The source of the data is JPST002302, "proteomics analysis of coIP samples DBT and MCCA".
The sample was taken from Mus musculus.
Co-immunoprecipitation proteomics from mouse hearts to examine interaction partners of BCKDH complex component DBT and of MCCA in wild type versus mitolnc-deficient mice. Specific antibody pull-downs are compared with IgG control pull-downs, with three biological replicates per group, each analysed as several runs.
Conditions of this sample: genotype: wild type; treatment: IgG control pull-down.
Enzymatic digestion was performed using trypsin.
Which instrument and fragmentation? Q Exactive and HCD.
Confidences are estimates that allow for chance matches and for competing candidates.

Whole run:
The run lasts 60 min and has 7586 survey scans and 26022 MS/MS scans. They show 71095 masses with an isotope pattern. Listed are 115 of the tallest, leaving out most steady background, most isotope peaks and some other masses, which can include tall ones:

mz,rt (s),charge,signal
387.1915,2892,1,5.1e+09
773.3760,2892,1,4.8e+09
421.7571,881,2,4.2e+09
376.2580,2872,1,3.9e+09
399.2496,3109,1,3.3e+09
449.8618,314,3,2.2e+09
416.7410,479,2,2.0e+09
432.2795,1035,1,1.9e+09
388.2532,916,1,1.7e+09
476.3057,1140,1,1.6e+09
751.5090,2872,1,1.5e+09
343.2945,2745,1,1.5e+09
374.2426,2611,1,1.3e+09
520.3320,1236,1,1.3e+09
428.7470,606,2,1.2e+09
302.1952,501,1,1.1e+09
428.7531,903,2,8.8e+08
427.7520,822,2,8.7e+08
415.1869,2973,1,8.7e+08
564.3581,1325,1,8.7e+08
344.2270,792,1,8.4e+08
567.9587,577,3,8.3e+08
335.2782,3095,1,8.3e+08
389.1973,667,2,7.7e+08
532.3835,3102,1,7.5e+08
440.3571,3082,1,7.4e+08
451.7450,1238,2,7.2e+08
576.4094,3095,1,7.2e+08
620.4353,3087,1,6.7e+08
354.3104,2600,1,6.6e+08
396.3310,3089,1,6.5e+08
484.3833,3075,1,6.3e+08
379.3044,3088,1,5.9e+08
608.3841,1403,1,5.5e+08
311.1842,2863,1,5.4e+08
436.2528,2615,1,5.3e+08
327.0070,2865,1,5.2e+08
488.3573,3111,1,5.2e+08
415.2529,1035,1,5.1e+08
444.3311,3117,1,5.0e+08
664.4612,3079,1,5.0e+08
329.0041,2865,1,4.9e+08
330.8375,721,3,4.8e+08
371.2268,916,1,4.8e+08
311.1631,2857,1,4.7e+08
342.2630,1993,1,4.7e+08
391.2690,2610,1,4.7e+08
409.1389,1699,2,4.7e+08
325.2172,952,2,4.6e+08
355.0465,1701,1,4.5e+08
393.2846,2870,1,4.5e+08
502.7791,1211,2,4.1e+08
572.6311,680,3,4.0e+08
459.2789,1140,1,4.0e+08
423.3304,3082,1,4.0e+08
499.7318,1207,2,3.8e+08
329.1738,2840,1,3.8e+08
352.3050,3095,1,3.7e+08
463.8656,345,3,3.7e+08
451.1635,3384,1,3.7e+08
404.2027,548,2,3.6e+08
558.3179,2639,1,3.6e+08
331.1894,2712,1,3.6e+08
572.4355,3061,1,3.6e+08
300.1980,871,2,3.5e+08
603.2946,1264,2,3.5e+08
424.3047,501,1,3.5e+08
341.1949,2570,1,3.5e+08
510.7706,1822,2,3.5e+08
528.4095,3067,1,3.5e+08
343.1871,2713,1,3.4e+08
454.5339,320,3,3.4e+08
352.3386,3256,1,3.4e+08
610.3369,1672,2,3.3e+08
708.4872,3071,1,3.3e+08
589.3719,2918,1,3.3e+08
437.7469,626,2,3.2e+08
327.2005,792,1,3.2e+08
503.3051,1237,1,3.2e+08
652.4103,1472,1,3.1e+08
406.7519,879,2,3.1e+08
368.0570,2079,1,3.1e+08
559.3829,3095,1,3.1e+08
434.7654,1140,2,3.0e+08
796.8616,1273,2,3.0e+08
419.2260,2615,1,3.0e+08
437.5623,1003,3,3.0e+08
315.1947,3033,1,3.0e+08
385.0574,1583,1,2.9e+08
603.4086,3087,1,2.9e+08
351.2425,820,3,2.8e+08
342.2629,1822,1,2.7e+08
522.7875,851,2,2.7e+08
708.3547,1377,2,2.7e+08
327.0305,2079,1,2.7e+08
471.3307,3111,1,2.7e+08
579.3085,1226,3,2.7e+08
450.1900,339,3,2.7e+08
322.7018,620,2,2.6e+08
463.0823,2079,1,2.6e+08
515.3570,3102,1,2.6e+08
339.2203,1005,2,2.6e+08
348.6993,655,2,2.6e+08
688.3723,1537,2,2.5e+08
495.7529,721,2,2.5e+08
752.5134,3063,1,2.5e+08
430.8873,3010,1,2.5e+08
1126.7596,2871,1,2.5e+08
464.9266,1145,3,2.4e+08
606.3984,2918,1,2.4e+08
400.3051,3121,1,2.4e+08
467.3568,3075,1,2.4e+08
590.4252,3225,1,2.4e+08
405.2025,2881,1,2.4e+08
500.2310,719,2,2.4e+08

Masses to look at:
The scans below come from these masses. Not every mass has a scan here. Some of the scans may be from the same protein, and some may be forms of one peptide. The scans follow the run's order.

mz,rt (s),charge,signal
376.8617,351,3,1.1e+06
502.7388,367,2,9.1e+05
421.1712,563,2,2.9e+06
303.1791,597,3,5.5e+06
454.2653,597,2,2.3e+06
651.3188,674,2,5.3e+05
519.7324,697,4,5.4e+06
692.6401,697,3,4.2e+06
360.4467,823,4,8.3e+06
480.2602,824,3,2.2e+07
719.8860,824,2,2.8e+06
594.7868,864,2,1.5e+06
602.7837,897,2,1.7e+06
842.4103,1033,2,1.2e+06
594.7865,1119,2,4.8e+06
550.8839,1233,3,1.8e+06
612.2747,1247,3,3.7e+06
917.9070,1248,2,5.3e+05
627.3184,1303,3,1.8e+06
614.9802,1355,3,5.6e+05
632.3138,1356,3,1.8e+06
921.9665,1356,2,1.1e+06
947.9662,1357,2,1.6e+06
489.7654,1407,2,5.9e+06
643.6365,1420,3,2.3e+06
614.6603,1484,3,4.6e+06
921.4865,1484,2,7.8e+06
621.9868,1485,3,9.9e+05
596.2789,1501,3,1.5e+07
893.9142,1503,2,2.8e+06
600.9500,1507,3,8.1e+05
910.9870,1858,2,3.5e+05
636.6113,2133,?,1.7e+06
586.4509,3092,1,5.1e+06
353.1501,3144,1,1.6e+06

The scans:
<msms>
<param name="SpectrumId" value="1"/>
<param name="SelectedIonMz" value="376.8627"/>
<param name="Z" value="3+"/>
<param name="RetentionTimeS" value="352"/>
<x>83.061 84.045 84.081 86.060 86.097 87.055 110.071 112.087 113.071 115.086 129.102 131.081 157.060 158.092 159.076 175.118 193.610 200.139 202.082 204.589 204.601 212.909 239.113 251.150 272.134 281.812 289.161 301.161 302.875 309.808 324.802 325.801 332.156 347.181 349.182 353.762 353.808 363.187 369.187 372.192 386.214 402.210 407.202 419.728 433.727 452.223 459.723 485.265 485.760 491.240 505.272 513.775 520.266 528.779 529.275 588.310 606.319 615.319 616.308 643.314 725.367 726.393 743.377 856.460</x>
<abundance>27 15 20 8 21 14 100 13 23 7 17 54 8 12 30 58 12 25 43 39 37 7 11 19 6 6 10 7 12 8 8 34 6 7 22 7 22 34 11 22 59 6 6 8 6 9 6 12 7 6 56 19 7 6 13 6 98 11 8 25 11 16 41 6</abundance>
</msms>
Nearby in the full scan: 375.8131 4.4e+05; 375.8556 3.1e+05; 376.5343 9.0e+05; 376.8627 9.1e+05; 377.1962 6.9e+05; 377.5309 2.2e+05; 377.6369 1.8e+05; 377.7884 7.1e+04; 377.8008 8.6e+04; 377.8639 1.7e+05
Assigned peaks:
| m/z | ion |
|---|---|
| 175.118 | y1 +R |
| 349.182 | y3 +SS |
| 505.272 | y5 +GV |
| 606.319 | y6 +T |
| 743.377 | y7 +H |
| 372.192 | y7++ |
| 856.460 | y8 +L |
| 485.760 | y9++ +N |
| 529.275 | y10++ +S |
| 159.076 | b2 +AS |
| 158.092 | y1-NH3 |
| 332.156 | y3-NH3 |
| 588.310 | y6-H2O |
| 725.367 | y7-H2O |
| 363.187 | y7-H2O++ |
| 419.728 | y8-H2O++ |
| 520.266 | y10-H2O++ |
| 131.081 | a2 |
| 202.082 | internal SN |
| 239.113 | internal HT |
| 251.150 | internal LH |
| 452.223 | internal SNLH |
| 86.097 | L/I immonium |
| 87.055 | N immonium |
| 110.071 | H immonium |
| 112.087 | R-NH3 immonium |
Shortlist:
#1 ASNLHTGVSSR | likely

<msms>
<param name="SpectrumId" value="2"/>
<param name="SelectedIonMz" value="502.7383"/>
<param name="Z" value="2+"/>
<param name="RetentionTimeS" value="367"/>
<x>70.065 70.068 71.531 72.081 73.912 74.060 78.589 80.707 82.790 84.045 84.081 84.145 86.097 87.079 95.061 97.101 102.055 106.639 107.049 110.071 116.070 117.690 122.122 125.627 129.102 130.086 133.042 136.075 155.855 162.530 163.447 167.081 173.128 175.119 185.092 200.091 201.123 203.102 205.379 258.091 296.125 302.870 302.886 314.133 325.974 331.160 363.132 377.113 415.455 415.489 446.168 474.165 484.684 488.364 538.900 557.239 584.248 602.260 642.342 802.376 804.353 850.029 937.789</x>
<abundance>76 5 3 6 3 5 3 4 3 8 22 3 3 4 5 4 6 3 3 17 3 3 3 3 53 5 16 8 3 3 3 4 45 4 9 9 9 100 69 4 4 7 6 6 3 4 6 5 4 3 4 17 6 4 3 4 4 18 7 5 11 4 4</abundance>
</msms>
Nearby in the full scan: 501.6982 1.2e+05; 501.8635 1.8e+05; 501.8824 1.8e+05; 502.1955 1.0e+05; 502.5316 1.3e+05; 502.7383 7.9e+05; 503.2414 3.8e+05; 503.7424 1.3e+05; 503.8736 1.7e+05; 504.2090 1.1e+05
Assigned peaks: no assignments
Shortlist: unknown

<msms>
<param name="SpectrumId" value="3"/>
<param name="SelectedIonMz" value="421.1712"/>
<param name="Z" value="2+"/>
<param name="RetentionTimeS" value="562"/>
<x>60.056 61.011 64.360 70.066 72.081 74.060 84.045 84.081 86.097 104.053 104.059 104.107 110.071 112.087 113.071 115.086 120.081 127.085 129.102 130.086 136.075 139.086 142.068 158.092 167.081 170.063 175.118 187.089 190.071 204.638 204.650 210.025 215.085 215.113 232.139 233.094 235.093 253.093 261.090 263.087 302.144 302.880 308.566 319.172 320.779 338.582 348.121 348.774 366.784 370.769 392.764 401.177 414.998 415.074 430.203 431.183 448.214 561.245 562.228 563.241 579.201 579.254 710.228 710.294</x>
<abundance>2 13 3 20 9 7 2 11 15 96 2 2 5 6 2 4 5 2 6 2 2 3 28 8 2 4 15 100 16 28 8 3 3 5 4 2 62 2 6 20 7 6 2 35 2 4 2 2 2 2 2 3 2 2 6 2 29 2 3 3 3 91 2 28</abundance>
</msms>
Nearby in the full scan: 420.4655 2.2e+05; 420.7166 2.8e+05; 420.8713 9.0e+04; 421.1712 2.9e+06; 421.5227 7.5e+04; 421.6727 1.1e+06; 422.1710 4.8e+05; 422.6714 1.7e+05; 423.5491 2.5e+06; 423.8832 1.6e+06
Assigned peaks:
| m/z | ion |
|---|---|
| 175.118 | y1 +R |
| 232.139 | y2 +G |
| 319.172 | y3 +S |
| 448.214 | y4 +Q[Deamidated] |
| 579.254 | y5 +M |
| 710.294 | y6 +M |
| 263.087 | b2 +MM |
| 158.092 | y1-NH3 |
| 215.113 | y2-NH3 |
| 302.144 | y3-NH3 |
| 430.203 | y4-H2O |
| 431.183 | y4-NH3 |
| 561.245 | y5-H2O |
| 562.228 | y5-NH3 |
| 235.093 | a2 |
| 233.094 | internal MQ[Deamidated]-CO |
| 261.090 | internal MQ[Deamidated] |
| 348.121 | internal MQ[Deamidated]S |
| 104.053 | M immonium |
| 112.087 | R-NH3 immonium |
Shortlist:
#1 MMMQ[Deamidated]SGR | near certain

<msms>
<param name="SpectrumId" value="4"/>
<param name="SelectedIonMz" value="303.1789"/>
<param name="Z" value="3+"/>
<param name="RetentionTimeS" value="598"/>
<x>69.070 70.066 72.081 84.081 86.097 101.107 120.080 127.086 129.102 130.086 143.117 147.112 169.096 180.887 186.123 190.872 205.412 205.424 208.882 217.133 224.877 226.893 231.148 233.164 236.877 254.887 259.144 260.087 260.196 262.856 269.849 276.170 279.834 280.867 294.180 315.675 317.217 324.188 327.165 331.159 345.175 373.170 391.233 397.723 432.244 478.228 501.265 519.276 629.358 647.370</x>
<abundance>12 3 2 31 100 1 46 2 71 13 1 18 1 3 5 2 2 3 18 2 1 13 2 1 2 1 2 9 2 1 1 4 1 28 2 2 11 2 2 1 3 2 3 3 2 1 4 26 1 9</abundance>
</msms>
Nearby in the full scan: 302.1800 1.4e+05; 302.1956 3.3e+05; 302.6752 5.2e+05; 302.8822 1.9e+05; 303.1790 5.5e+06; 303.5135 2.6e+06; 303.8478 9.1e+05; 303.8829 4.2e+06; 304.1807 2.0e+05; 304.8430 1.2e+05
Assigned peaks:
| m/z | ion |
|---|---|
| 147.112 | y1 +K |
| 260.196 | y2 +L |
| 317.217 | y3 +G |
| 432.244 | y4 +D |
| 519.276 | y5 +S |
| 647.370 | y6 +K |
| 324.188 | y6++ |
| 397.723 | y7++ +F |
| 129.102 | y1-H2O |
| 130.086 | y1-NH3 |
| 501.265 | y5-H2O |
| 629.358 | y6-H2O |
| 315.675 | y6-NH3++ |
| 186.123 | b3-H2O++ |
| 233.164 | a2 |
| 260.087 | internal SDG |
| 276.170 | internal FK |
| 331.159 | internal KSD |
| 373.170 | internal SDGL |
| 478.228 | internal FKSD |
| 84.081 | K-NH3 immonium |
| 86.097 | L/I immonium |
| 101.107 | K immonium |
| 120.080 | F immonium |
Shortlist:
#1 IFKSDGLK | near certain

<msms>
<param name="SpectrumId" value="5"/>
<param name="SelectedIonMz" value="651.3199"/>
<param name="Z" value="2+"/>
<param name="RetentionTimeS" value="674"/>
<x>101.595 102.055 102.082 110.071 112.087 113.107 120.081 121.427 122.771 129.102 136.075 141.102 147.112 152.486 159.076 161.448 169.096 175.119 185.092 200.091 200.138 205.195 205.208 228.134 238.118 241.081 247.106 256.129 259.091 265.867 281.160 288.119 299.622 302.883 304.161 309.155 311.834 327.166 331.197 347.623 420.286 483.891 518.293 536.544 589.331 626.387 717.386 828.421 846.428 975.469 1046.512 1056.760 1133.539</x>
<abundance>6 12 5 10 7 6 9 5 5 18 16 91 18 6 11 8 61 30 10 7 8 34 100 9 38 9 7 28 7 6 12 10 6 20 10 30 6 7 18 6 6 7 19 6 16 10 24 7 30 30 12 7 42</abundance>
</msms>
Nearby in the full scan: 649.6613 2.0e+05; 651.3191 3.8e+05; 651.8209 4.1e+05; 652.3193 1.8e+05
Assigned peaks:
| m/z | ion |
|---|---|
| 175.119 | y1 +R |
| 304.161 | y2 +E |
| 518.293 | y4 +TI |
| 589.331 | y5 +A |
| 717.386 | y6 +Q |
| 846.428 | y7 +E |
| 975.469 | y8 +E |
| 1046.512 | y9 +A |
| 1133.539 | y10 +S |
| 169.096 | b2 +[Delta:H(2)C(2)]-AA |
| 256.129 | b3 +S |
| 327.166 | b4 +A |
| 828.421 | y7-H2O |
| 238.118 | b3-H2O |
| 309.155 | b4-H2O |
| 141.102 | a2 |
| 228.134 | a3 |
| 159.076 | internal AS |
| 241.081 | internal EE-H2O |
| 259.091 | internal EE |
| 288.119 | internal SAE |
| 102.055 | E immonium |
| 112.087 | R-NH3 immonium |
Shortlist:
#1 [Delta:H(2)C(2)]-AASAEEQATIER | very likely

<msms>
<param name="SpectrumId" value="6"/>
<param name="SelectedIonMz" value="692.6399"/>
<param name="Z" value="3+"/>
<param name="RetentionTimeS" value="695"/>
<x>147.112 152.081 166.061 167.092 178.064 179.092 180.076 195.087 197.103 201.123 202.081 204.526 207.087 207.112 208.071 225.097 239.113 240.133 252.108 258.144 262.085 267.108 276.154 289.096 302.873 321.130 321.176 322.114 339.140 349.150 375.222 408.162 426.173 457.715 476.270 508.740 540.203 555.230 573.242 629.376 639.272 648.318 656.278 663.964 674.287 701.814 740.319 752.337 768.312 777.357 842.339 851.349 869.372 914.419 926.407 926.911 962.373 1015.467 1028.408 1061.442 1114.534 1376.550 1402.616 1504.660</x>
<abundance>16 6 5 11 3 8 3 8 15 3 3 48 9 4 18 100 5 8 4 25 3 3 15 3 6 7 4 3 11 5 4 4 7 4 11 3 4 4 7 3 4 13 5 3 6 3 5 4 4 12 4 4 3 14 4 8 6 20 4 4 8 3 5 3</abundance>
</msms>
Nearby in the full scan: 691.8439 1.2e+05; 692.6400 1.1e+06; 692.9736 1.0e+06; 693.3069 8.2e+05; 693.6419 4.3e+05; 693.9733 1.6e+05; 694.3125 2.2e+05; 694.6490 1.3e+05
Assigned peaks:
| m/z | ion |
|---|---|
| 147.112 | y1 +K |
| 276.154 | y2 +E |
| 375.222 | y3 +V |
| 476.270 | y4 +T |
| 648.318 | y6 +GD |
| 777.357 | y7 +E |
| 914.419 | y8 +H |
| 457.715 | y8++ |
| 1015.467 | y9 +T |
| 1114.534 | y10 +V |
| 1402.616 | y12 +C[Carbamidomethyl]Q |
| 701.814 | y12++ |
| 752.337 | y13++ +T |
| 926.407 | y16++ +NSF |
| 225.097 | b2 +SH |
| 339.140 | b3 +N |
| 426.173 | b4 +S |
| 573.242 | b5 +F |
| 674.287 | b6 +T |
| 962.373 | b8 +C[Carbamidomethyl]Q |
| 1061.442 | b9 +V |
| 851.349 | b15++ |
| 258.144 | y2-H2O |
| 207.087 | b2-H2O |
| 321.130 | b3-H2O |
| 322.114 | b3-NH3 |
| 408.162 | b4-H2O |
| 555.230 | b5-H2O |
| 656.278 | b6-H2O |
| 842.339 | b15-H2O++ |
| 197.103 | a2 |
| 201.123 | internal VT |
| 202.081 | internal NS |
| 239.113 | internal TH |
| 252.108 | internal HN |
| 262.085 | internal TC[Carbamidomethyl] |
| 267.108 | internal HE |
| 289.096 | internal C[Carbamidomethyl]Q |
| 349.150 | internal NSF |
| 926.911 | y16++ iso1 |
Shortlist:
#1 SHNSFTC[Carbamidomethyl]QVTHEGDTVEK | near certain

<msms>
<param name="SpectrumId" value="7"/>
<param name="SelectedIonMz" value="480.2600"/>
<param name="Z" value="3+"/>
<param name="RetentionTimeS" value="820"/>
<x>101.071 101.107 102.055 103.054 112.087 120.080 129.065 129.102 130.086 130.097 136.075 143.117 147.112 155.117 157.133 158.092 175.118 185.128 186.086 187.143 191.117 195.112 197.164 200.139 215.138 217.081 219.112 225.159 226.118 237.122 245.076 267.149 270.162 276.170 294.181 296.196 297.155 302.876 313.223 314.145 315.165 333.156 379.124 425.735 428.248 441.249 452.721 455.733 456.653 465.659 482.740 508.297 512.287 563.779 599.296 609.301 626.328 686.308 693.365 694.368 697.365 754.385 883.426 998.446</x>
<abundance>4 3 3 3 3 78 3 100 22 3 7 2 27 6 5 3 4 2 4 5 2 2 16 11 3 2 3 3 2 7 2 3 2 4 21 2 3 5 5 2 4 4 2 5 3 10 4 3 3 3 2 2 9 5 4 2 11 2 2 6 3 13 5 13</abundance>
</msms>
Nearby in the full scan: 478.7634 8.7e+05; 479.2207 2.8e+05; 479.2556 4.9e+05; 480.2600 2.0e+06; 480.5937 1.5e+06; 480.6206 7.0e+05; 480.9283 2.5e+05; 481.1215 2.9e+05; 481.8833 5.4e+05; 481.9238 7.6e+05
Assigned peaks:
| m/z | ion |
|---|---|
| 147.112 | y1 +K |
| 294.181 | y2 +F |
| 441.249 | y3 +F |
| 512.287 | y4 +A |
| 626.328 | y5 +N |
| 697.365 | y6 +A |
| 754.385 | y7 +G |
| 883.426 | y8 +E |
| 998.446 | y9 +D |
| 563.779 | y10++ +K |
| 599.296 | y11++ +A |
| 313.223 | b3 +KIA |
| 129.102 | y1-H2O |
| 130.086 | y1-NH3 |
| 276.170 | y2-H2O |
| 609.301 | y5-NH3 |
| 225.159 | b2-NH3 |
| 296.196 | b3-NH3 |
| 270.162 | b5-NH3++ |
| 455.733 | b9-NH3++ |
| 101.107 | a1 |
| 101.071 | internal GA-CO |
| 129.065 | internal GA |
| 157.133 | internal IA-CO |
| 158.092 | internal AN-CO |
| 185.128 | internal IA |
| 186.086 | internal AN |
| 191.117 | internal AF-CO |
| 200.139 | internal AK |
| 217.081 | internal DE-CO |
| 219.112 | internal AF |
| 245.076 | internal DE |
| 314.145 | internal GANA |
| 315.165 | internal AKD |
| 333.156 | internal NAF |
| 428.248 | internal IAKD |
| 102.055 | E immonium |
| 120.080 | F immonium |
Shortlist:
#1 KIAKDEGANAFFK | near certain

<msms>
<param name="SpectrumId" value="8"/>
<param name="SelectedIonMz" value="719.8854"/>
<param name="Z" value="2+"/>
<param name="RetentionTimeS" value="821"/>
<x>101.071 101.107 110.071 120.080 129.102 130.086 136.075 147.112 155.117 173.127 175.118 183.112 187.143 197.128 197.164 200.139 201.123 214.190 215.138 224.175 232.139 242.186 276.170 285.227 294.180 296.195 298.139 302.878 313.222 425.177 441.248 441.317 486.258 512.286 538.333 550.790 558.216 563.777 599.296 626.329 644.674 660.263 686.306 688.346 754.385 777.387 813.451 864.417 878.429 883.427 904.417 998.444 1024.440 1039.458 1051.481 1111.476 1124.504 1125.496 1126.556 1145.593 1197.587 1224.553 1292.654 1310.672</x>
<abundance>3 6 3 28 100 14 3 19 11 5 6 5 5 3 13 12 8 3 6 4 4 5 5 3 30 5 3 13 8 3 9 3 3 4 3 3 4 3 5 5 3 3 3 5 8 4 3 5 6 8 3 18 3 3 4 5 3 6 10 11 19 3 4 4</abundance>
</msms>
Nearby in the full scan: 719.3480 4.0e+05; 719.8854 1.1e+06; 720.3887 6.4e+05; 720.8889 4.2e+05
The same neutral mass as scan 7, in a different charge state and at about the same time. Recurring here: scan 7's y2, y3, y4, y5, y7, y8, y10++ and y11++.
Assigned peaks:
| m/z | ion |
|---|---|
| 147.112 | y1 +K |
| 294.180 | y2 +F |
| 441.248 | y3 +F |
| 512.286 | y4 +A |
| 626.329 | y5 +N |
| 754.385 | y7 +GA |
| 883.427 | y8 +E |
| 1126.556 | y10 +KD |
| 563.777 | y10++ |
| 1197.587 | y11 +A |
| 599.296 | y11++ |
| 1310.672 | y12 +I |
| 242.186 | b2 +KI |
| 313.222 | b3 +A |
| 441.317 | b4 +K |
| 813.451 | b8 |
| 1145.593 | b11 +NAF |
| 1292.654 | b12 +F |
| 129.102 | y1-H2O |
| 130.086 | y1-NH3 |
| 276.170 | y2-H2O |
| 224.175 | b2-H2O |
| 296.195 | b3-NH3 |
| 538.333 | b5-H2O |
| 101.107 | a1 |
| 214.190 | a2 |
| 285.227 | a3 |
| 200.139 | internal AK |
| 120.080 | F immonium |
Shortlist:
#1 KIAKDEGANAFFK | near certain

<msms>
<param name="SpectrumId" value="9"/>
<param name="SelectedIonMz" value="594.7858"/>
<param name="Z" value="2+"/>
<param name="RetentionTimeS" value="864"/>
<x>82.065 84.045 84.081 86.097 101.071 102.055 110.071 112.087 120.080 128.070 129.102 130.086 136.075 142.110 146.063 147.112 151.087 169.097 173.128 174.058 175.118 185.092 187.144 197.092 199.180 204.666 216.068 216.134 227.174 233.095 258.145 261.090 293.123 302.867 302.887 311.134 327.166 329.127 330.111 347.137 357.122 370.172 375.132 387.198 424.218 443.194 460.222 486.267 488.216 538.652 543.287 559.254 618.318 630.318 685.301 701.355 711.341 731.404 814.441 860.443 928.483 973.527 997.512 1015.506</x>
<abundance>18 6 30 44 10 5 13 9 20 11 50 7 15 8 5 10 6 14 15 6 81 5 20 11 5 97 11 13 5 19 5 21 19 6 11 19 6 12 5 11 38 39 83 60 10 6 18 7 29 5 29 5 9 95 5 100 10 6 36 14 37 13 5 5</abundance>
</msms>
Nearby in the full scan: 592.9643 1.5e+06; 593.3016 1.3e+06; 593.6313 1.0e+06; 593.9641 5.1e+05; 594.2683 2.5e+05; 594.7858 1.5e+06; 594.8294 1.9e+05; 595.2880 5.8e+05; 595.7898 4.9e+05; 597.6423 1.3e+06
Assigned peaks:
| m/z | ion |
|---|---|
| 175.118 | y1 +R |
| 387.198 | y3 +PD |
| 486.267 | y4 +V |
| 543.287 | y5 +G |
| 630.318 | y6 +S |
| 701.355 | y7 +A |
| 814.441 | y8 +L |
| 928.483 | y9 +N |
| 1015.506 | y10 +S |
| 174.058 | b1 +[Acetyl]-M |
| 261.090 | b2 +S |
| 375.132 | b3 +N |
| 488.216 | b4 +L |
| 559.254 | b5 +A |
| 370.172 | y3-NH3 |
| 997.512 | y10-H2O |
| 357.122 | b3-H2O |
| 685.301 | b7-H2O |
| 146.063 | a1 |
| 233.095 | a2 |
| 347.137 | a3 |
| 460.222 | a4 |
| 86.097 | L/I immonium |
| 112.087 | R-NH3 immonium |
Shortlist:
#1 [Acetyl]-MSNLASGVPDR | very likely

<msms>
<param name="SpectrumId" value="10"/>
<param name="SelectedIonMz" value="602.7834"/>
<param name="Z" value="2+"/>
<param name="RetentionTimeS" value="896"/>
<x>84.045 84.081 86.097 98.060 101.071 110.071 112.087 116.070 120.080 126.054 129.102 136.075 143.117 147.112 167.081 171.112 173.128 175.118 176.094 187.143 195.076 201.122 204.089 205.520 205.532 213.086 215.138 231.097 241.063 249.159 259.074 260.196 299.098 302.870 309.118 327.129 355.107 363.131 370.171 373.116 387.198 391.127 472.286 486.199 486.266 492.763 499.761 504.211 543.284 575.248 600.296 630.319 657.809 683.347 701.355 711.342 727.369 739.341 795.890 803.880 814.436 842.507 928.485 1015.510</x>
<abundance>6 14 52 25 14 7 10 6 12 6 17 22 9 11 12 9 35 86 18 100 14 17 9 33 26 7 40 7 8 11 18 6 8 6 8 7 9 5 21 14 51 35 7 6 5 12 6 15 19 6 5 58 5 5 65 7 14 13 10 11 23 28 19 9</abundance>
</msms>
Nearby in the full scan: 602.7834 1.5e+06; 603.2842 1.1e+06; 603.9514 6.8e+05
Compared with scan 9, the neutral mass is about 16.00 Da heavier. The peaks in common include scan 9's y3, y4, y5, y6, y7, y8, y9 and y10. Shifted by that mass: scan 9's b3 to 391.127, b4 to 504.211, b5 to 575.248.
Assigned peaks:
| m/z | ion |
|---|---|
| 175.118 | y1 +R |
| 387.198 | y3 +PD |
| 486.266 | y4 +V |
| 543.284 | y5 +G |
| 630.319 | y6 +S |
| 701.355 | y7 +A |
| 814.436 | y8 +L |
| 928.485 | y9 +N |
| 1015.510 | y10 +S |
| 391.127 | b3 +[Acetyl]-M[Oxidation]SN |
| 504.211 | b4 +L |
| 575.248 | b5 +A |
| 370.171 | y3-NH3 |
| 683.347 | y7-H2O |
| 213.086 | b2-CH4SO |
| 259.074 | b2-H2O |
| 327.129 | b3-CH4SO |
| 373.116 | b3-H2O |
| 486.199 | b4-H2O |
| 363.131 | a3 |
| 86.097 | L/I immonium |
| 112.087 | R-NH3 immonium |
Shortlist:
#1 [Acetyl]-M[Oxidation]SNLASGVPDR | very likely

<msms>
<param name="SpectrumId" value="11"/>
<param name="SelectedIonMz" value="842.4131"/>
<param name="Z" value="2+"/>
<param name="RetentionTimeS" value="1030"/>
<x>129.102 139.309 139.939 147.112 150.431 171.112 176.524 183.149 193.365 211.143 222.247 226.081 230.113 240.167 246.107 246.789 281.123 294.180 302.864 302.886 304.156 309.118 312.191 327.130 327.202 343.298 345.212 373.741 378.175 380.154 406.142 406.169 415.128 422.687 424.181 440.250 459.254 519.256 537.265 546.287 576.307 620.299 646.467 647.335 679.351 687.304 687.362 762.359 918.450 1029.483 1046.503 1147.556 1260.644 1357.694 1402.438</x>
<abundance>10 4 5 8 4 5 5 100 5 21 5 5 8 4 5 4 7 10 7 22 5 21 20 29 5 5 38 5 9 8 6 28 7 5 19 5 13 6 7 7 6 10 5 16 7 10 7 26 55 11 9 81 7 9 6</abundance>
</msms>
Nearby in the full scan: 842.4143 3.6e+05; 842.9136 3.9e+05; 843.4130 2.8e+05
Assigned peaks:
| m/z | ion |
|---|---|
| 147.112 | y1 +K |
| 345.212 | y3 +PT |
| 459.254 | y4 +N |
| 546.287 | y5 +S |
| 647.335 | y6 +T |
| 762.359 | y7 +D |
| 918.450 | y9 +GV |
| 1046.503 | y10 +Q |
| 1147.556 | y11 +T |
| 1260.644 | y12 +I |
| 1357.694 | y13 +P |
| 679.351 | y13++ |
| 226.081 | b3 +AN[Ammonia-loss]G |
| 327.130 | b4 +T |
| 424.181 | b5 +P |
| 537.265 | b6 +I |
| 129.102 | y1-H2O |
| 327.202 | y3-H2O |
| 1029.483 | y10-NH3 |
| 309.118 | b4-H2O |
| 406.169 | b5-H2O |
| 519.256 | b6-H2O |
| 620.299 | b7-H2O |
| 183.149 | internal PI-CO |
| 211.143 | internal PI |
| 230.113 | internal TQ |
| 294.180 | internal TPI-H2O |
| 312.191 | internal TPI |
| 440.250 | internal PITQ |
Shortlist:
#1 AN[Ammonia-loss]GTPITQGVDTSNPTK | likely

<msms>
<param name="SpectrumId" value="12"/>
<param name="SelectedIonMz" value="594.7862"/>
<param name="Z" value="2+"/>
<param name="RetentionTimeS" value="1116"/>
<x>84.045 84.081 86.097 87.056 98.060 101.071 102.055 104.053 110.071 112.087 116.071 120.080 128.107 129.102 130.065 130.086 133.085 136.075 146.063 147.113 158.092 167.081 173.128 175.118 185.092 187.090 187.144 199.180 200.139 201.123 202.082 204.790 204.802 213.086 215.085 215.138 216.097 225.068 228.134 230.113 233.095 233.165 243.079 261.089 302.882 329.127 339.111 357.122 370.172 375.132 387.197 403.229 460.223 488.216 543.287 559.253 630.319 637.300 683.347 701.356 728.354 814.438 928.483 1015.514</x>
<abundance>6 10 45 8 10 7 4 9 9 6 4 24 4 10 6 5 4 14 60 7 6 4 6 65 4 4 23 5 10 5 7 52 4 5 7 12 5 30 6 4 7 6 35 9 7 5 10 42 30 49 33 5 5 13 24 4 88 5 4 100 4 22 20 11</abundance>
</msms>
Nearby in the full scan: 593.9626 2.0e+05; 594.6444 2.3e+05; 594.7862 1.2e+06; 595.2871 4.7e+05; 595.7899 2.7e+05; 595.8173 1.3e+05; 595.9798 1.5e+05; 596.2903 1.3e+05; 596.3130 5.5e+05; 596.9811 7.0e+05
Same precursor as scan 9, but 4 min later. Shared peaks include scan 9's y1, y3, y5, y6, y7, y8, y9 and y10.
Assigned peaks:
| m/z | ion |
|---|---|
| 175.118 | y1 +R |
| 387.197 | y3 +PD |
| 543.287 | y5 +GV |
| 630.319 | y6 +S |
| 701.356 | y7 +A |
| 814.438 | y8 +L |
| 928.483 | y9 +N |
| 1015.514 | y10 +S |
| 261.089 | b2 +[Acetyl]-MS |
| 375.132 | b3 +N |
| 488.216 | b4 +L |
| 559.253 | b5 +A |
| 158.092 | y1-NH3 |
| 370.172 | y3-NH3 |
| 683.347 | y7-H2O |
| 243.079 | b2-H2O |
| 357.122 | b3-H2O |
| 146.063 | a1 |
| 233.095 | a2 |
| 460.223 | a4 |
| 185.092 | internal PD-CO |
| 200.139 | internal NL-CO |
| 202.082 | internal SN |
| 213.086 | internal PD |
| 216.097 | internal ASG |
| 228.134 | internal NL |
| 86.097 | L/I immonium |
| 87.056 | N immonium |
| 104.053 | M immonium |
| 112.087 | R-NH3 immonium |
Shortlist:
#1 [Acetyl]-MSNLASGVPDR | very likely

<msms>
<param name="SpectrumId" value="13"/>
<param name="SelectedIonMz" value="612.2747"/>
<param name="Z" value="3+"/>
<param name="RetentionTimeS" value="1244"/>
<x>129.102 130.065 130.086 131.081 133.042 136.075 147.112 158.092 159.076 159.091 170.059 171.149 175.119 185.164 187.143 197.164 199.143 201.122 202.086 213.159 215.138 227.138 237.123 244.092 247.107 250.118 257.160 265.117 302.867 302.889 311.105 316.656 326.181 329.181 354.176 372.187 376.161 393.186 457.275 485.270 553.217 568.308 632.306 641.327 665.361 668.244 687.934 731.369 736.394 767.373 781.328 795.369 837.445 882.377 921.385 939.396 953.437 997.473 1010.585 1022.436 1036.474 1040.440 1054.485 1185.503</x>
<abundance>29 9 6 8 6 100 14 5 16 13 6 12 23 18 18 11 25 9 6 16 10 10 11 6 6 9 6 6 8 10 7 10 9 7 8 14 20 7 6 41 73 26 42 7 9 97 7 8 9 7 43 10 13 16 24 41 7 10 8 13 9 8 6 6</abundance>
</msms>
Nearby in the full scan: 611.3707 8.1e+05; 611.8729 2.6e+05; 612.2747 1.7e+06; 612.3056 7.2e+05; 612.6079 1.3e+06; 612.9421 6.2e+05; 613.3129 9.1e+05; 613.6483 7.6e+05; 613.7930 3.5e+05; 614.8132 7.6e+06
Assigned peaks:
| m/z | ion |
|---|---|
| 175.119 | y1 +R |
| 393.186 | y2 +W[Dioxidation] |
| 553.217 | y3 +C[Carbamidomethyl] |
| 668.244 | y4 +D |
| 781.328 | y5 +L |
| 882.377 | y6 +T |
| 939.396 | y7 +G |
| 1040.440 | y8 +T |
| 257.160 | b3 +KGA |
| 372.187 | b4 +D |
| 485.270 | b5 +I |
| 632.306 | b6 +M[Oxidation] |
| 316.656 | b6++ |
| 795.369 | b7 +Y |
| 953.437 | b9 +TG |
| 1054.485 | b10 +T |
| 158.092 | y1-NH3 |
| 376.161 | y2-NH3 |
| 921.385 | y7-H2O |
| 1022.436 | y8-H2O |
| 1185.503 | y9-H2O |
| 354.176 | b4-H2O |
| 568.308 | b6-CH4SO |
| 731.369 | b7-CH4SO |
| 1036.474 | b10-H2O |
| 457.275 | a5 |
| 767.373 | a7 |
| 131.081 | internal TG-CO |
| 159.076 | internal TG |
| 187.143 | internal TL-CO |
| 215.138 | internal TL |
| 237.123 | internal YT-CO |
| 244.092 | internal GAD |
| 247.107 | internal YT-H2O |
| 265.117 | internal YT |
| 311.105 | internal M[Oxidation]Y |
| 133.042 | C(cam) immonium |
| 136.075 | Y immonium |
| 159.091 | W immonium |
Shortlist:
#1 KGADIM[Oxidation]YTGTLDC[Carbamidomethyl]W[Dioxidation]R | very likely

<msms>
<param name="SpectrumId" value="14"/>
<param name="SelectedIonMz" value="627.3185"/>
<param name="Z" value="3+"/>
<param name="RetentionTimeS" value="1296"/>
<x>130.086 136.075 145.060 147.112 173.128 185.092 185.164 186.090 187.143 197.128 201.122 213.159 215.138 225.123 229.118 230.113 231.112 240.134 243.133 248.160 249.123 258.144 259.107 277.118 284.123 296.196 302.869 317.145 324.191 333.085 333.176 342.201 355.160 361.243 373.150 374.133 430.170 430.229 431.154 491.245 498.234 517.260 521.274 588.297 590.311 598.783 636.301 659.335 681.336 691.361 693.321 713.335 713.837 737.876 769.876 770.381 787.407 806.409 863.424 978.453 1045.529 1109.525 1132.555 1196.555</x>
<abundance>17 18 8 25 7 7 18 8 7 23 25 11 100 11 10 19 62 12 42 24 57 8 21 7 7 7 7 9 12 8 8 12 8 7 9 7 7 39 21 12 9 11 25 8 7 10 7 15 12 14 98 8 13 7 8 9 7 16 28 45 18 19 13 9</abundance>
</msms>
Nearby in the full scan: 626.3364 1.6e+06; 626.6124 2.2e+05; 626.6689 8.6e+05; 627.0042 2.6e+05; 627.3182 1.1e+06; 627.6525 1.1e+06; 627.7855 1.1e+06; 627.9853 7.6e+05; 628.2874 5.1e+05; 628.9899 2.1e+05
Assigned peaks: no assignments
Shortlist: unassigned

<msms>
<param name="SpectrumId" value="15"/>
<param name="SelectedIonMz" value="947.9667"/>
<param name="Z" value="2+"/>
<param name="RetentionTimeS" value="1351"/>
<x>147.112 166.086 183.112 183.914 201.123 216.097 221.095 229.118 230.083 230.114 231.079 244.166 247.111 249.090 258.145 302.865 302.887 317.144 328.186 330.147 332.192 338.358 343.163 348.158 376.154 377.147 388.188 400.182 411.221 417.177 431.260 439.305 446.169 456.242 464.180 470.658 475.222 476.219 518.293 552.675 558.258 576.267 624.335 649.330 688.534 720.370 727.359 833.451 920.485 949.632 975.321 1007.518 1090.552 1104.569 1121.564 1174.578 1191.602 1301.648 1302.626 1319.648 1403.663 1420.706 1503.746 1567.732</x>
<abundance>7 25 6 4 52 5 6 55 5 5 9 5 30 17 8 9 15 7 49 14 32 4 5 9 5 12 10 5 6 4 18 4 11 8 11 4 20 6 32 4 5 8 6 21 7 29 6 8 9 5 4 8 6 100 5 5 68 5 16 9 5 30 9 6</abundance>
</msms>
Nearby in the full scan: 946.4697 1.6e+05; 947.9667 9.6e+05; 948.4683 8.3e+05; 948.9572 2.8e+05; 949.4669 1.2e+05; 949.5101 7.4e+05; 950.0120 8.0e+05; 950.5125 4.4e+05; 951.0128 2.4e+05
Assigned peaks:
| m/z | ion |
|---|---|
| 147.112 | y1 +K |
| 332.192 | y3 +GQ |
| 431.260 | y4 +V |
| 518.293 | y5 +S |
| 649.330 | y6 +M |
| 720.370 | y7 +A |
| 833.451 | y8 +L |
| 920.485 | y9 +S |
| 1007.518 | y10 +S |
| 1104.569 | y11 +P |
| 1191.602 | y12 +S |
| 1319.648 | y13 +Q |
| 1420.706 | y14 +T |
| 1567.732 | y15 +M[Oxidation] |
| 229.118 | b2 +DI |
| 328.186 | b3 +V |
| 475.222 | b4 +M[Oxidation] |
| 576.267 | b5 +T |
| 258.145 | y2-NH3 |
| 1174.578 | y12-NH3 |
| 1301.648 | y13-H2O |
| 1302.626 | y13-NH3 |
| 1503.746 | y15-CH4SO |
| 411.221 | b4-CH4SO |
| 558.258 | b5-H2O |
| 727.359 | b7-CH4SO |
| 201.123 | a2 |
| 216.097 | internal QS |
| 221.095 | internal M[Oxidation]T-CO |
| 230.114 | internal TQ |
| 231.079 | internal M[Oxidation]T-H2O |
| 247.111 | internal VM[Oxidation] |
| 249.090 | internal M[Oxidation]T |
| 317.144 | internal TQS |
| 330.147 | internal VM[Oxidation]T-H2O |
| 348.158 | internal VM[Oxidation]T |
| 377.147 | internal M[Oxidation]TQ |
| 400.182 | internal QSPS |
| 456.242 | internal PSSLA |
| 464.180 | internal M[Oxidation]TQS |
| 476.219 | internal VM[Oxidation]TQ |
Shortlist:
#1 DIVM[Oxidation]TQSPSSLAMSVGQK | near certain

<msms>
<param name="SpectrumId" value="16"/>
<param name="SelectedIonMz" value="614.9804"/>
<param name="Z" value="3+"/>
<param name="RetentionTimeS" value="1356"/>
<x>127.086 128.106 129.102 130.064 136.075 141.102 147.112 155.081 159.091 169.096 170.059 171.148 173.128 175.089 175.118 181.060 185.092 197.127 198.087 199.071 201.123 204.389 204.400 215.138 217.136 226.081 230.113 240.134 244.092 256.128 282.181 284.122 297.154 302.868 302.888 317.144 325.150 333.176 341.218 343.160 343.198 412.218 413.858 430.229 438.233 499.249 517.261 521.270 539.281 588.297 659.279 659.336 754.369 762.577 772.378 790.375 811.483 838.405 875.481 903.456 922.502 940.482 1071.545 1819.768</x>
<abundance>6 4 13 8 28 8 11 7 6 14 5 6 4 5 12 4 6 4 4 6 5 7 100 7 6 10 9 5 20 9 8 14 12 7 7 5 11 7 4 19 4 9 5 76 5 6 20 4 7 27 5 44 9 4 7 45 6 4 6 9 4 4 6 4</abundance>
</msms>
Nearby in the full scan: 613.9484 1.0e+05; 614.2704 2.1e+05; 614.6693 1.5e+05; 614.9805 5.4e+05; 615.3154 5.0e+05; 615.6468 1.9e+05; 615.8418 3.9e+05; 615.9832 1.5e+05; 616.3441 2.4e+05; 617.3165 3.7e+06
Assigned peaks:
| m/z | ion |
|---|---|
| 147.112 | y1 +K |
| 333.176 | y3 +GE |
| 430.229 | y4 +P |
| 517.261 | y5 +S |
| 588.297 | y6 +A |
| 659.336 | y7 +A |
| 790.375 | y8 +M |
| 903.456 | y9 +I |
| 1071.545 | y11 +PA |
| 244.092 | b2 +EN |
| 343.160 | b3 +V |
| 772.378 | b7 |
| 940.482 | b9 +PA |
| 129.102 | y1-H2O |
| 412.218 | y4-H2O |
| 499.249 | y5-H2O |
| 226.081 | b2-H2O |
| 325.150 | b3-H2O |
| 438.233 | b4-H2O |
| 539.281 | b5-H2O |
| 754.369 | b7-H2O |
| 127.086 | internal PG-CO |
| 141.102 | internal PA-CO |
| 155.081 | internal PG |
| 169.096 | internal PA |
| 185.092 | internal SP |
| 197.127 | internal LT-H2O |
| 215.138 | internal LT |
| 230.113 | internal TQ |
| 256.128 | internal SPA |
| 282.181 | internal PAI |
| 284.122 | internal PGE |
| 317.144 | internal TQS |
| 343.198 | internal LTQ |
Shortlist:
#1 ENVLTQSPAIMAASPGEK | near certain

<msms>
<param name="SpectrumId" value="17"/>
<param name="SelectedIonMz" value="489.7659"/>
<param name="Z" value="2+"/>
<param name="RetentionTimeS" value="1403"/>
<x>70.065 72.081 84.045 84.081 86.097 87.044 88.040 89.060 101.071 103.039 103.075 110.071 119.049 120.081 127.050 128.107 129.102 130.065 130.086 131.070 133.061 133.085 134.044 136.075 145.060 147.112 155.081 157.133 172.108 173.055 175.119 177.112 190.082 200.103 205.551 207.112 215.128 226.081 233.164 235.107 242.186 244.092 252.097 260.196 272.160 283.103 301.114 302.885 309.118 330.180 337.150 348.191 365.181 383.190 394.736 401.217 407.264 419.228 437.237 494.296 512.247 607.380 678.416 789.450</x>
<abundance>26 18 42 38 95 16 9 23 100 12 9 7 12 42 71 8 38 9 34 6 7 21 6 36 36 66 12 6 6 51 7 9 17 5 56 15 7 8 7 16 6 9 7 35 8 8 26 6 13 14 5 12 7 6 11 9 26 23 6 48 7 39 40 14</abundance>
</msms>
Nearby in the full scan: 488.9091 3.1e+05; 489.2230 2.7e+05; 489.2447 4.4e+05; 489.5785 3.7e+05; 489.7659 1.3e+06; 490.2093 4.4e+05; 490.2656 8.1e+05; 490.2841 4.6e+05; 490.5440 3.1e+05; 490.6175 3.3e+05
Assigned peaks:
| m/z | ion |
|---|---|
| 147.112 | y1 +K |
| 260.196 | y2 +L |
| 407.264 | y3 +F |
| 494.296 | y4 +S |
| 607.380 | y5 +L |
| 678.416 | y6 +A |
| 173.055 | b2 +GD |
| 301.114 | b3 +Q |
| 129.102 | y1-H2O |
| 130.086 | y1-NH3 |
| 242.186 | y2-H2O |
| 789.450 | y7-NH3 |
| 394.736 | y7-H2O++ |
| 283.103 | b3-H2O |
| 145.060 | a2 |
| 172.108 | internal QA-CO |
| 200.103 | internal QA |
| 207.112 | internal SF-CO |
| 235.107 | internal SF |
| 244.092 | internal DQ |
| 272.160 | internal ALS |
| 330.180 | internal LSF-H2O |
| 348.191 | internal LSF |
| 419.228 | internal ALSF |
| 84.045 | Q-NH3 immonium |
| 84.081 | K-NH3 immonium |
| 86.097 | L/I immonium |
| 88.040 | D immonium |
| 101.071 | Q immonium |
| 120.081 | F immonium |
Shortlist:
#1 GDQALSFLK | near certain

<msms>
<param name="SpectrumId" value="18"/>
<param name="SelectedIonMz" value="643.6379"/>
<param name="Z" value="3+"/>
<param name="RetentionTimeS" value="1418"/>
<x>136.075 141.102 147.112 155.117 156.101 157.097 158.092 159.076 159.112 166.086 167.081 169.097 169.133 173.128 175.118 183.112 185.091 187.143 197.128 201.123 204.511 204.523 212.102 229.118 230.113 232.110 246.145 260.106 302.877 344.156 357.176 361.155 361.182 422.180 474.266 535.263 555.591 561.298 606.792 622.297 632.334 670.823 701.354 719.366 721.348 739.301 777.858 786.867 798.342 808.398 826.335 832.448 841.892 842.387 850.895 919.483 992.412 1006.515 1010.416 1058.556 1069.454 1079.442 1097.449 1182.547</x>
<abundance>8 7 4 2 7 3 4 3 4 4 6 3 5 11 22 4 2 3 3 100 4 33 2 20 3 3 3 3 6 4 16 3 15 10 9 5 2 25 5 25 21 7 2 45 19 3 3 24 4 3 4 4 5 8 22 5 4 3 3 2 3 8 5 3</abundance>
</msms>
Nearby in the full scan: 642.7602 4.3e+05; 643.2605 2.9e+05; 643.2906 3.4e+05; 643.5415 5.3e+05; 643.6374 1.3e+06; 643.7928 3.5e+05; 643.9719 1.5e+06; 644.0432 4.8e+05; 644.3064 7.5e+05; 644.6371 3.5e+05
Assigned peaks: no assignments
Shortlist: no peptide assigned

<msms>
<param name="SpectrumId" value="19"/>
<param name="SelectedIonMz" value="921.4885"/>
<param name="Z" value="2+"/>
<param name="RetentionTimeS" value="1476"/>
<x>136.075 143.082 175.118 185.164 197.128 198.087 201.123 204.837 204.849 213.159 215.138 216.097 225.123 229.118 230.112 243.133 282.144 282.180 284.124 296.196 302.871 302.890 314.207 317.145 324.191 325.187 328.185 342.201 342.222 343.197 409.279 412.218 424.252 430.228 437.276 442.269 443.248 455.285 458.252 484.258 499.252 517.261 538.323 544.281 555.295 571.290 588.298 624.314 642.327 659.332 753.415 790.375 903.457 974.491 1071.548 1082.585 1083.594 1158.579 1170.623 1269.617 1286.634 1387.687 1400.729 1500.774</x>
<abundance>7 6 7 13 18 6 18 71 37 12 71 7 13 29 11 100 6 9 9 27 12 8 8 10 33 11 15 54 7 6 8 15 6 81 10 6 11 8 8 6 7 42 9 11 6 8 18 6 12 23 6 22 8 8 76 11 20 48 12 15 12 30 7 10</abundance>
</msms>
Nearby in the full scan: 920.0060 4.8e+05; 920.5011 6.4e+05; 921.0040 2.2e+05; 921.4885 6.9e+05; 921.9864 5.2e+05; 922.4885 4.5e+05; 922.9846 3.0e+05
Assigned peaks:
| m/z | ion |
|---|---|
| 430.228 | y4 |
| 517.261 | y5 +S |
| 588.298 | y6 +A |
| 659.332 | y7 +A |
| 790.375 | y8 +M |
| 903.457 | y9 +L |
| 974.491 | y10 +A |
| 1071.548 | y11 +P |
| 1158.579 | y12 +S |
| 1286.634 | y13 +Q |
| 1387.687 | y14 +T |
| 1500.774 | y15 +L |
| 243.133 | b2 +EI |
| 342.201 | b3 +V |
| 455.285 | b4 +L |
| 412.218 | y4-H2O |
| 499.252 | y5-H2O |
| 1269.617 | y13-NH3 |
| 225.123 | b2-H2O |
| 324.191 | b3-H2O |
| 437.276 | b4-H2O |
| 538.323 | b5-H2O |
| 753.415 | b7-H2O |
| 215.138 | a2 |
| 314.207 | a3 |
| 143.082 | internal AA |
| 185.164 | internal IV-CO |
| 198.087 | internal QS-H2O |
| 213.159 | internal IV |
| 216.097 | internal QS |
| 230.112 | internal TQ |
| 282.180 | internal PAL |
| 284.124 | internal PGE |
| 317.145 | internal TQS |
| 325.187 | internal LTQ-H2O |
| 343.197 | internal LTQ |
| 484.258 | internal PALMA |
| 555.295 | internal PALMAA |
Shortlist:
#1 EIVLTQSPALMAASPGEK | near certain

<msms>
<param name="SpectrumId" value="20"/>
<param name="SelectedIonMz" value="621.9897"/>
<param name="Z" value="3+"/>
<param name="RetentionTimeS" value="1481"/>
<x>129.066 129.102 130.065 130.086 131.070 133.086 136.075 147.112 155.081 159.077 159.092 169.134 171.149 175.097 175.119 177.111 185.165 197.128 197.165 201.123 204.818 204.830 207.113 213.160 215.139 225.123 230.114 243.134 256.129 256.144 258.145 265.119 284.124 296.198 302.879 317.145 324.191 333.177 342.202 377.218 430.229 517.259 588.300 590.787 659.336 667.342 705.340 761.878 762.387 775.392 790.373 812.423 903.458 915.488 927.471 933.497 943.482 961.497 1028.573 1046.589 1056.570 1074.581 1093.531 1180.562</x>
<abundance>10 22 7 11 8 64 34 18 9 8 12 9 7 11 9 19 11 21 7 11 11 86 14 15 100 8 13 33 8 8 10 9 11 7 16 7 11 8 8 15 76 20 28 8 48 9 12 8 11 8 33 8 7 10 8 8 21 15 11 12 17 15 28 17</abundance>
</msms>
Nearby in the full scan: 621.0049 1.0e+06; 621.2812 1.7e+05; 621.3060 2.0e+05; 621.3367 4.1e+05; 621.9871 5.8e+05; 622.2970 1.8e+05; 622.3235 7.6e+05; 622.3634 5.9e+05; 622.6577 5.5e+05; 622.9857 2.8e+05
Assigned peaks: no assignments
Shortlist: unknown

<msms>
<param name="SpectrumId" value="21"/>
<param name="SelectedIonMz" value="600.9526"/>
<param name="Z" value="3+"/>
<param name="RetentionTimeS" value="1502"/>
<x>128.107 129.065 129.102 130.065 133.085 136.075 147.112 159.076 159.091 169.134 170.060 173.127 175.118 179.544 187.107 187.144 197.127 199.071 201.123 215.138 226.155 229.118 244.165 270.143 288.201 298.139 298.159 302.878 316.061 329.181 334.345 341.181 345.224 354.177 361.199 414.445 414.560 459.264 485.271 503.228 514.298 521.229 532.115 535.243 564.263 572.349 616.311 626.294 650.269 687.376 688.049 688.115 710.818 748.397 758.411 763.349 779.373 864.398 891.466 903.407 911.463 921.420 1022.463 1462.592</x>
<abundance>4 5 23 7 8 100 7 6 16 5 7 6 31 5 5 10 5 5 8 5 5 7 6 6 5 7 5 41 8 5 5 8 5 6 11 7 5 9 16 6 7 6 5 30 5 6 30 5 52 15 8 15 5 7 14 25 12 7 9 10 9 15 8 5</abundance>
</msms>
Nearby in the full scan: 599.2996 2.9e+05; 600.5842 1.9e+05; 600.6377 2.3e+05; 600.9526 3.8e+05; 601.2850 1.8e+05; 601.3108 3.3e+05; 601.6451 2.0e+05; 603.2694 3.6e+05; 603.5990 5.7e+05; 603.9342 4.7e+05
Assigned peaks:
| m/z | ion |
|---|---|
| 175.118 | y1 +R |
| 361.199 | y2 +W |
| 535.243 | y3 +C[Propionamide] |
| 650.269 | y4 +D |
| 763.349 | y5 +L |
| 864.398 | y6 +T |
| 921.420 | y7 +G |
| 1022.463 | y8 +T |
| 485.271 | b5 |
| 616.311 | b6 +M |
| 779.373 | b7 +Y |
| 903.407 | y7-H2O |
| 503.228 | y8-NH3++ |
| 354.177 | b4-H2O |
| 129.065 | internal GA |
| 159.076 | internal TG |
| 187.144 | internal TL-CO |
| 197.127 | internal TL-H2O |
| 201.123 | internal DI-CO |
| 215.138 | internal TL |
| 229.118 | internal DI |
| 136.075 | Y immonium |
| 159.091 | W immonium |
Shortlist:
#1 KGADIMYTGTLDC[Propionamide]WR | very likely

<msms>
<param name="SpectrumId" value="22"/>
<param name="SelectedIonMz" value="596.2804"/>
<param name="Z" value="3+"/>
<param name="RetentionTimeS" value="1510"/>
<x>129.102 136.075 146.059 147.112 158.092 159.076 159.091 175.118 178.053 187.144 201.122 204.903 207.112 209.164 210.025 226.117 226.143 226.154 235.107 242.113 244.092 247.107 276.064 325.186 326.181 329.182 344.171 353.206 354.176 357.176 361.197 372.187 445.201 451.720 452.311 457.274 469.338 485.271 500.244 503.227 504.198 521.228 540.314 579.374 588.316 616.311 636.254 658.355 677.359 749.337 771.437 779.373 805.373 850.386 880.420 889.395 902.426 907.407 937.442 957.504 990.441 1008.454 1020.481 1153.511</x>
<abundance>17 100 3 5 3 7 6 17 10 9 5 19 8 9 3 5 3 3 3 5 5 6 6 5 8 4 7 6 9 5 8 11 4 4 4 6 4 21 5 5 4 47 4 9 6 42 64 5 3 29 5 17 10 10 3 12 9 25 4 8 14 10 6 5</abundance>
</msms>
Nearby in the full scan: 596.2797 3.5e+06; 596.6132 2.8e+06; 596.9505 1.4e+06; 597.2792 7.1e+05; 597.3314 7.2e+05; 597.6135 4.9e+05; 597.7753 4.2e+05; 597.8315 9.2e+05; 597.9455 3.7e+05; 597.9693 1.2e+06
Compared with scan 21, the neutral mass is about 14.02 Da lighter. Shared peaks include scan 21's b5, b6, b7, y1 and y2. Shifted by that mass: scan 21's y3 to 521.228, y4 to 636.254, y5 to 749.337, y6 to 850.386, y7 to 907.407.
Assigned peaks:
| m/z | ion |
|---|---|
| 175.118 | y1 +R |
| 361.197 | y2 +W |
| 521.228 | y3 +C[Carbamidomethyl] |
| 636.254 | y4 +D |
| 749.337 | y5 +L |
| 850.386 | y6 +T |
| 907.407 | y7 +G |
| 1008.454 | y8 +T |
| 372.187 | b4 |
| 485.271 | b5 +I |
| 616.311 | b6 +M |
| 779.373 | b7 +Y |
| 880.420 | b8 +T |
| 937.442 | b9 +G |
| 158.092 | y1-NH3 |
| 344.171 | y2-NH3 |
| 504.198 | y3-NH3 |
| 889.395 | y7-H2O |
| 445.201 | y7-H2O++ |
| 990.441 | y8-H2O |
| 1153.511 | y9-H2O |
| 354.176 | b4-H2O |
| 1020.481 | b10-H2O |
| 457.274 | a5 |
| 588.316 | a6 |
| 159.076 | internal TG |
| 244.092 | internal GAD |
| 276.064 | internal DC[Carbamidomethyl] |
| 357.176 | internal GADI |
| 136.075 | Y immonium |
| 159.091 | W immonium |
Shortlist:
#1 KGADIMYTGTLDC[Carbamidomethyl]WR | near certain

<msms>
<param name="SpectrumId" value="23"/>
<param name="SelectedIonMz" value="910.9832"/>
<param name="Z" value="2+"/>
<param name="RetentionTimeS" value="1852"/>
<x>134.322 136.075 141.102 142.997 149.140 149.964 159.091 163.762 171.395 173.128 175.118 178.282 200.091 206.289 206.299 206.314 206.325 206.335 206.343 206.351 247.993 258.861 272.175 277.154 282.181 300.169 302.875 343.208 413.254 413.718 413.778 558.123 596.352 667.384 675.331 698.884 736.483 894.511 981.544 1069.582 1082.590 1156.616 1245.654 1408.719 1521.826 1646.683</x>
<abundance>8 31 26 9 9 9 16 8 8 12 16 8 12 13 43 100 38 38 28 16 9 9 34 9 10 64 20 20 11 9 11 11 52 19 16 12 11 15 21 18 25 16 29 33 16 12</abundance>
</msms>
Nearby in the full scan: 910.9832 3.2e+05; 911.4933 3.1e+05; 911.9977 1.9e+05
Assigned peaks:
| m/z | ion |
|---|---|
| 175.118 | y1 +R |
| 343.208 | y3 +PA |
| 596.352 | y6 +PGV |
| 667.384 | y7 +A |
| 894.511 | y9 +NL |
| 981.544 | y10 +S |
| 1082.590 | y11 +T |
| 1245.654 | y12 +Y |
| 1408.719 | y13 +Y |
| 300.169 | b2 +LW |
| 413.254 | b3 +I |
| 272.175 | a2 |
| 277.154 | internal IY |
| 282.181 | internal LAP |
| 136.075 | Y immonium |
| 159.091 | W immonium |
Shortlist:
#1 LWIYYTSNLAPGVPAR | near certain

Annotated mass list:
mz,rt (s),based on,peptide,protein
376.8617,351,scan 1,ASNLHTGVSSR (uncertain),-
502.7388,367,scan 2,no label,-
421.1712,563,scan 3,MMMQ[Deamidated]SGR,Slc25a4 (or a close relative)
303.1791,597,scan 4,IFKSDGLK,Slc25a4
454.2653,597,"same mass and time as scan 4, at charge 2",IFKSDGLK,Slc25a4
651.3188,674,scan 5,[Delta:H(2)C(2)]-AASAEEQATIER,Mrps7
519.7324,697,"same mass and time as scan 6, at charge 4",SHNSFTC[Carbamidomethyl]QVTHEGDTVEK,Iglc2 (or a close relative)
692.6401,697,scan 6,SHNSFTC[Carbamidomethyl]QVTHEGDTVEK,Iglc2 (or a close relative)
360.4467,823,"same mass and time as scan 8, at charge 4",KIAKDEGANAFFK,Slc25a4
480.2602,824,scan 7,KIAKDEGANAFFK,Slc25a4
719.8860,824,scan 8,KIAKDEGANAFFK,Slc25a4
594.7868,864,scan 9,[Acetyl]-MSNLASGVPDR,Ig kappa chain V-II region 17S29.1 (P03976)
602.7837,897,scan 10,[Acetyl]-M[Oxidation]SNLASGVPDR,Ig kappa chain V-II region 17S29.1 (P03976)
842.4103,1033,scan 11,AN[Ammonia-loss]GTPITQGVDTSNPTK (uncertain),"Iglc2 (or a close relative), if the peptide is right"
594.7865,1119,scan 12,[Acetyl]-MSNLASGVPDR,Ig kappa chain V-II region 17S29.1 (P03976)
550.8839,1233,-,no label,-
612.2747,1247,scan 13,KGADIM[Oxidation]YTGTLDC[Carbamidomethyl]W[Dioxidation]R,Slc25a4
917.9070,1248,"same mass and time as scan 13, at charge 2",KGADIM[Oxidation]YTGTLDC[Carbamidomethyl]W[Dioxidation]R,Slc25a4
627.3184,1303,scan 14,no label,-
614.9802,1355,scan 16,ENVLTQSPAIMAASPGEK,a variant or close relative of Igkv4-53
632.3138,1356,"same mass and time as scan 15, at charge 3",DIVM[Oxidation]TQSPSSLAMSVGQK,Igkv8-24
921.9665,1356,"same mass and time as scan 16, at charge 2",ENVLTQSPAIMAASPGEK,a variant or close relative of Igkv4-53
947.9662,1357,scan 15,DIVM[Oxidation]TQSPSSLAMSVGQK,Igkv8-24
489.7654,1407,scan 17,GDQALSFLK,Slc25a4
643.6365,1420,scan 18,no label,-
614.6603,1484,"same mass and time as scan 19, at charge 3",EIVLTQSPALMAASPGEK,Igkv4-53
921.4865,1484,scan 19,EIVLTQSPALMAASPGEK,Igkv4-53
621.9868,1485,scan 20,no label,-
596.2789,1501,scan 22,KGADIMYTGTLDC[Carbamidomethyl]WR,Slc25a4
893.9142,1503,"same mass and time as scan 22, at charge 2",KGADIMYTGTLDC[Carbamidomethyl]WR,Slc25a4
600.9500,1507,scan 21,KGADIMYTGTLDC[Propionamide]WR,Slc25a4
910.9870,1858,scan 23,LWIYYTSNLAPGVPAR,Ig-like domain-containing protein (I6L9E2)
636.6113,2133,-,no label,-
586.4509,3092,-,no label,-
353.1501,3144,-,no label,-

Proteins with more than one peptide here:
- Scans 3, 4, 7, 8, 13, 17, 21 and 22: 5 peptides of ADP/ATP translocase 1 (Slc25a4, P48962). These scans cover residues 2-10, 164-171 and 238-272 of its 298 residues. 1 of the peptides could also come from a close relative.
- Scans 16 and 19: 2 peptides of Immunoglobulin kappa variable 4-53 (Igkv4-53, A0A0G2JFC6) or of its close relatives.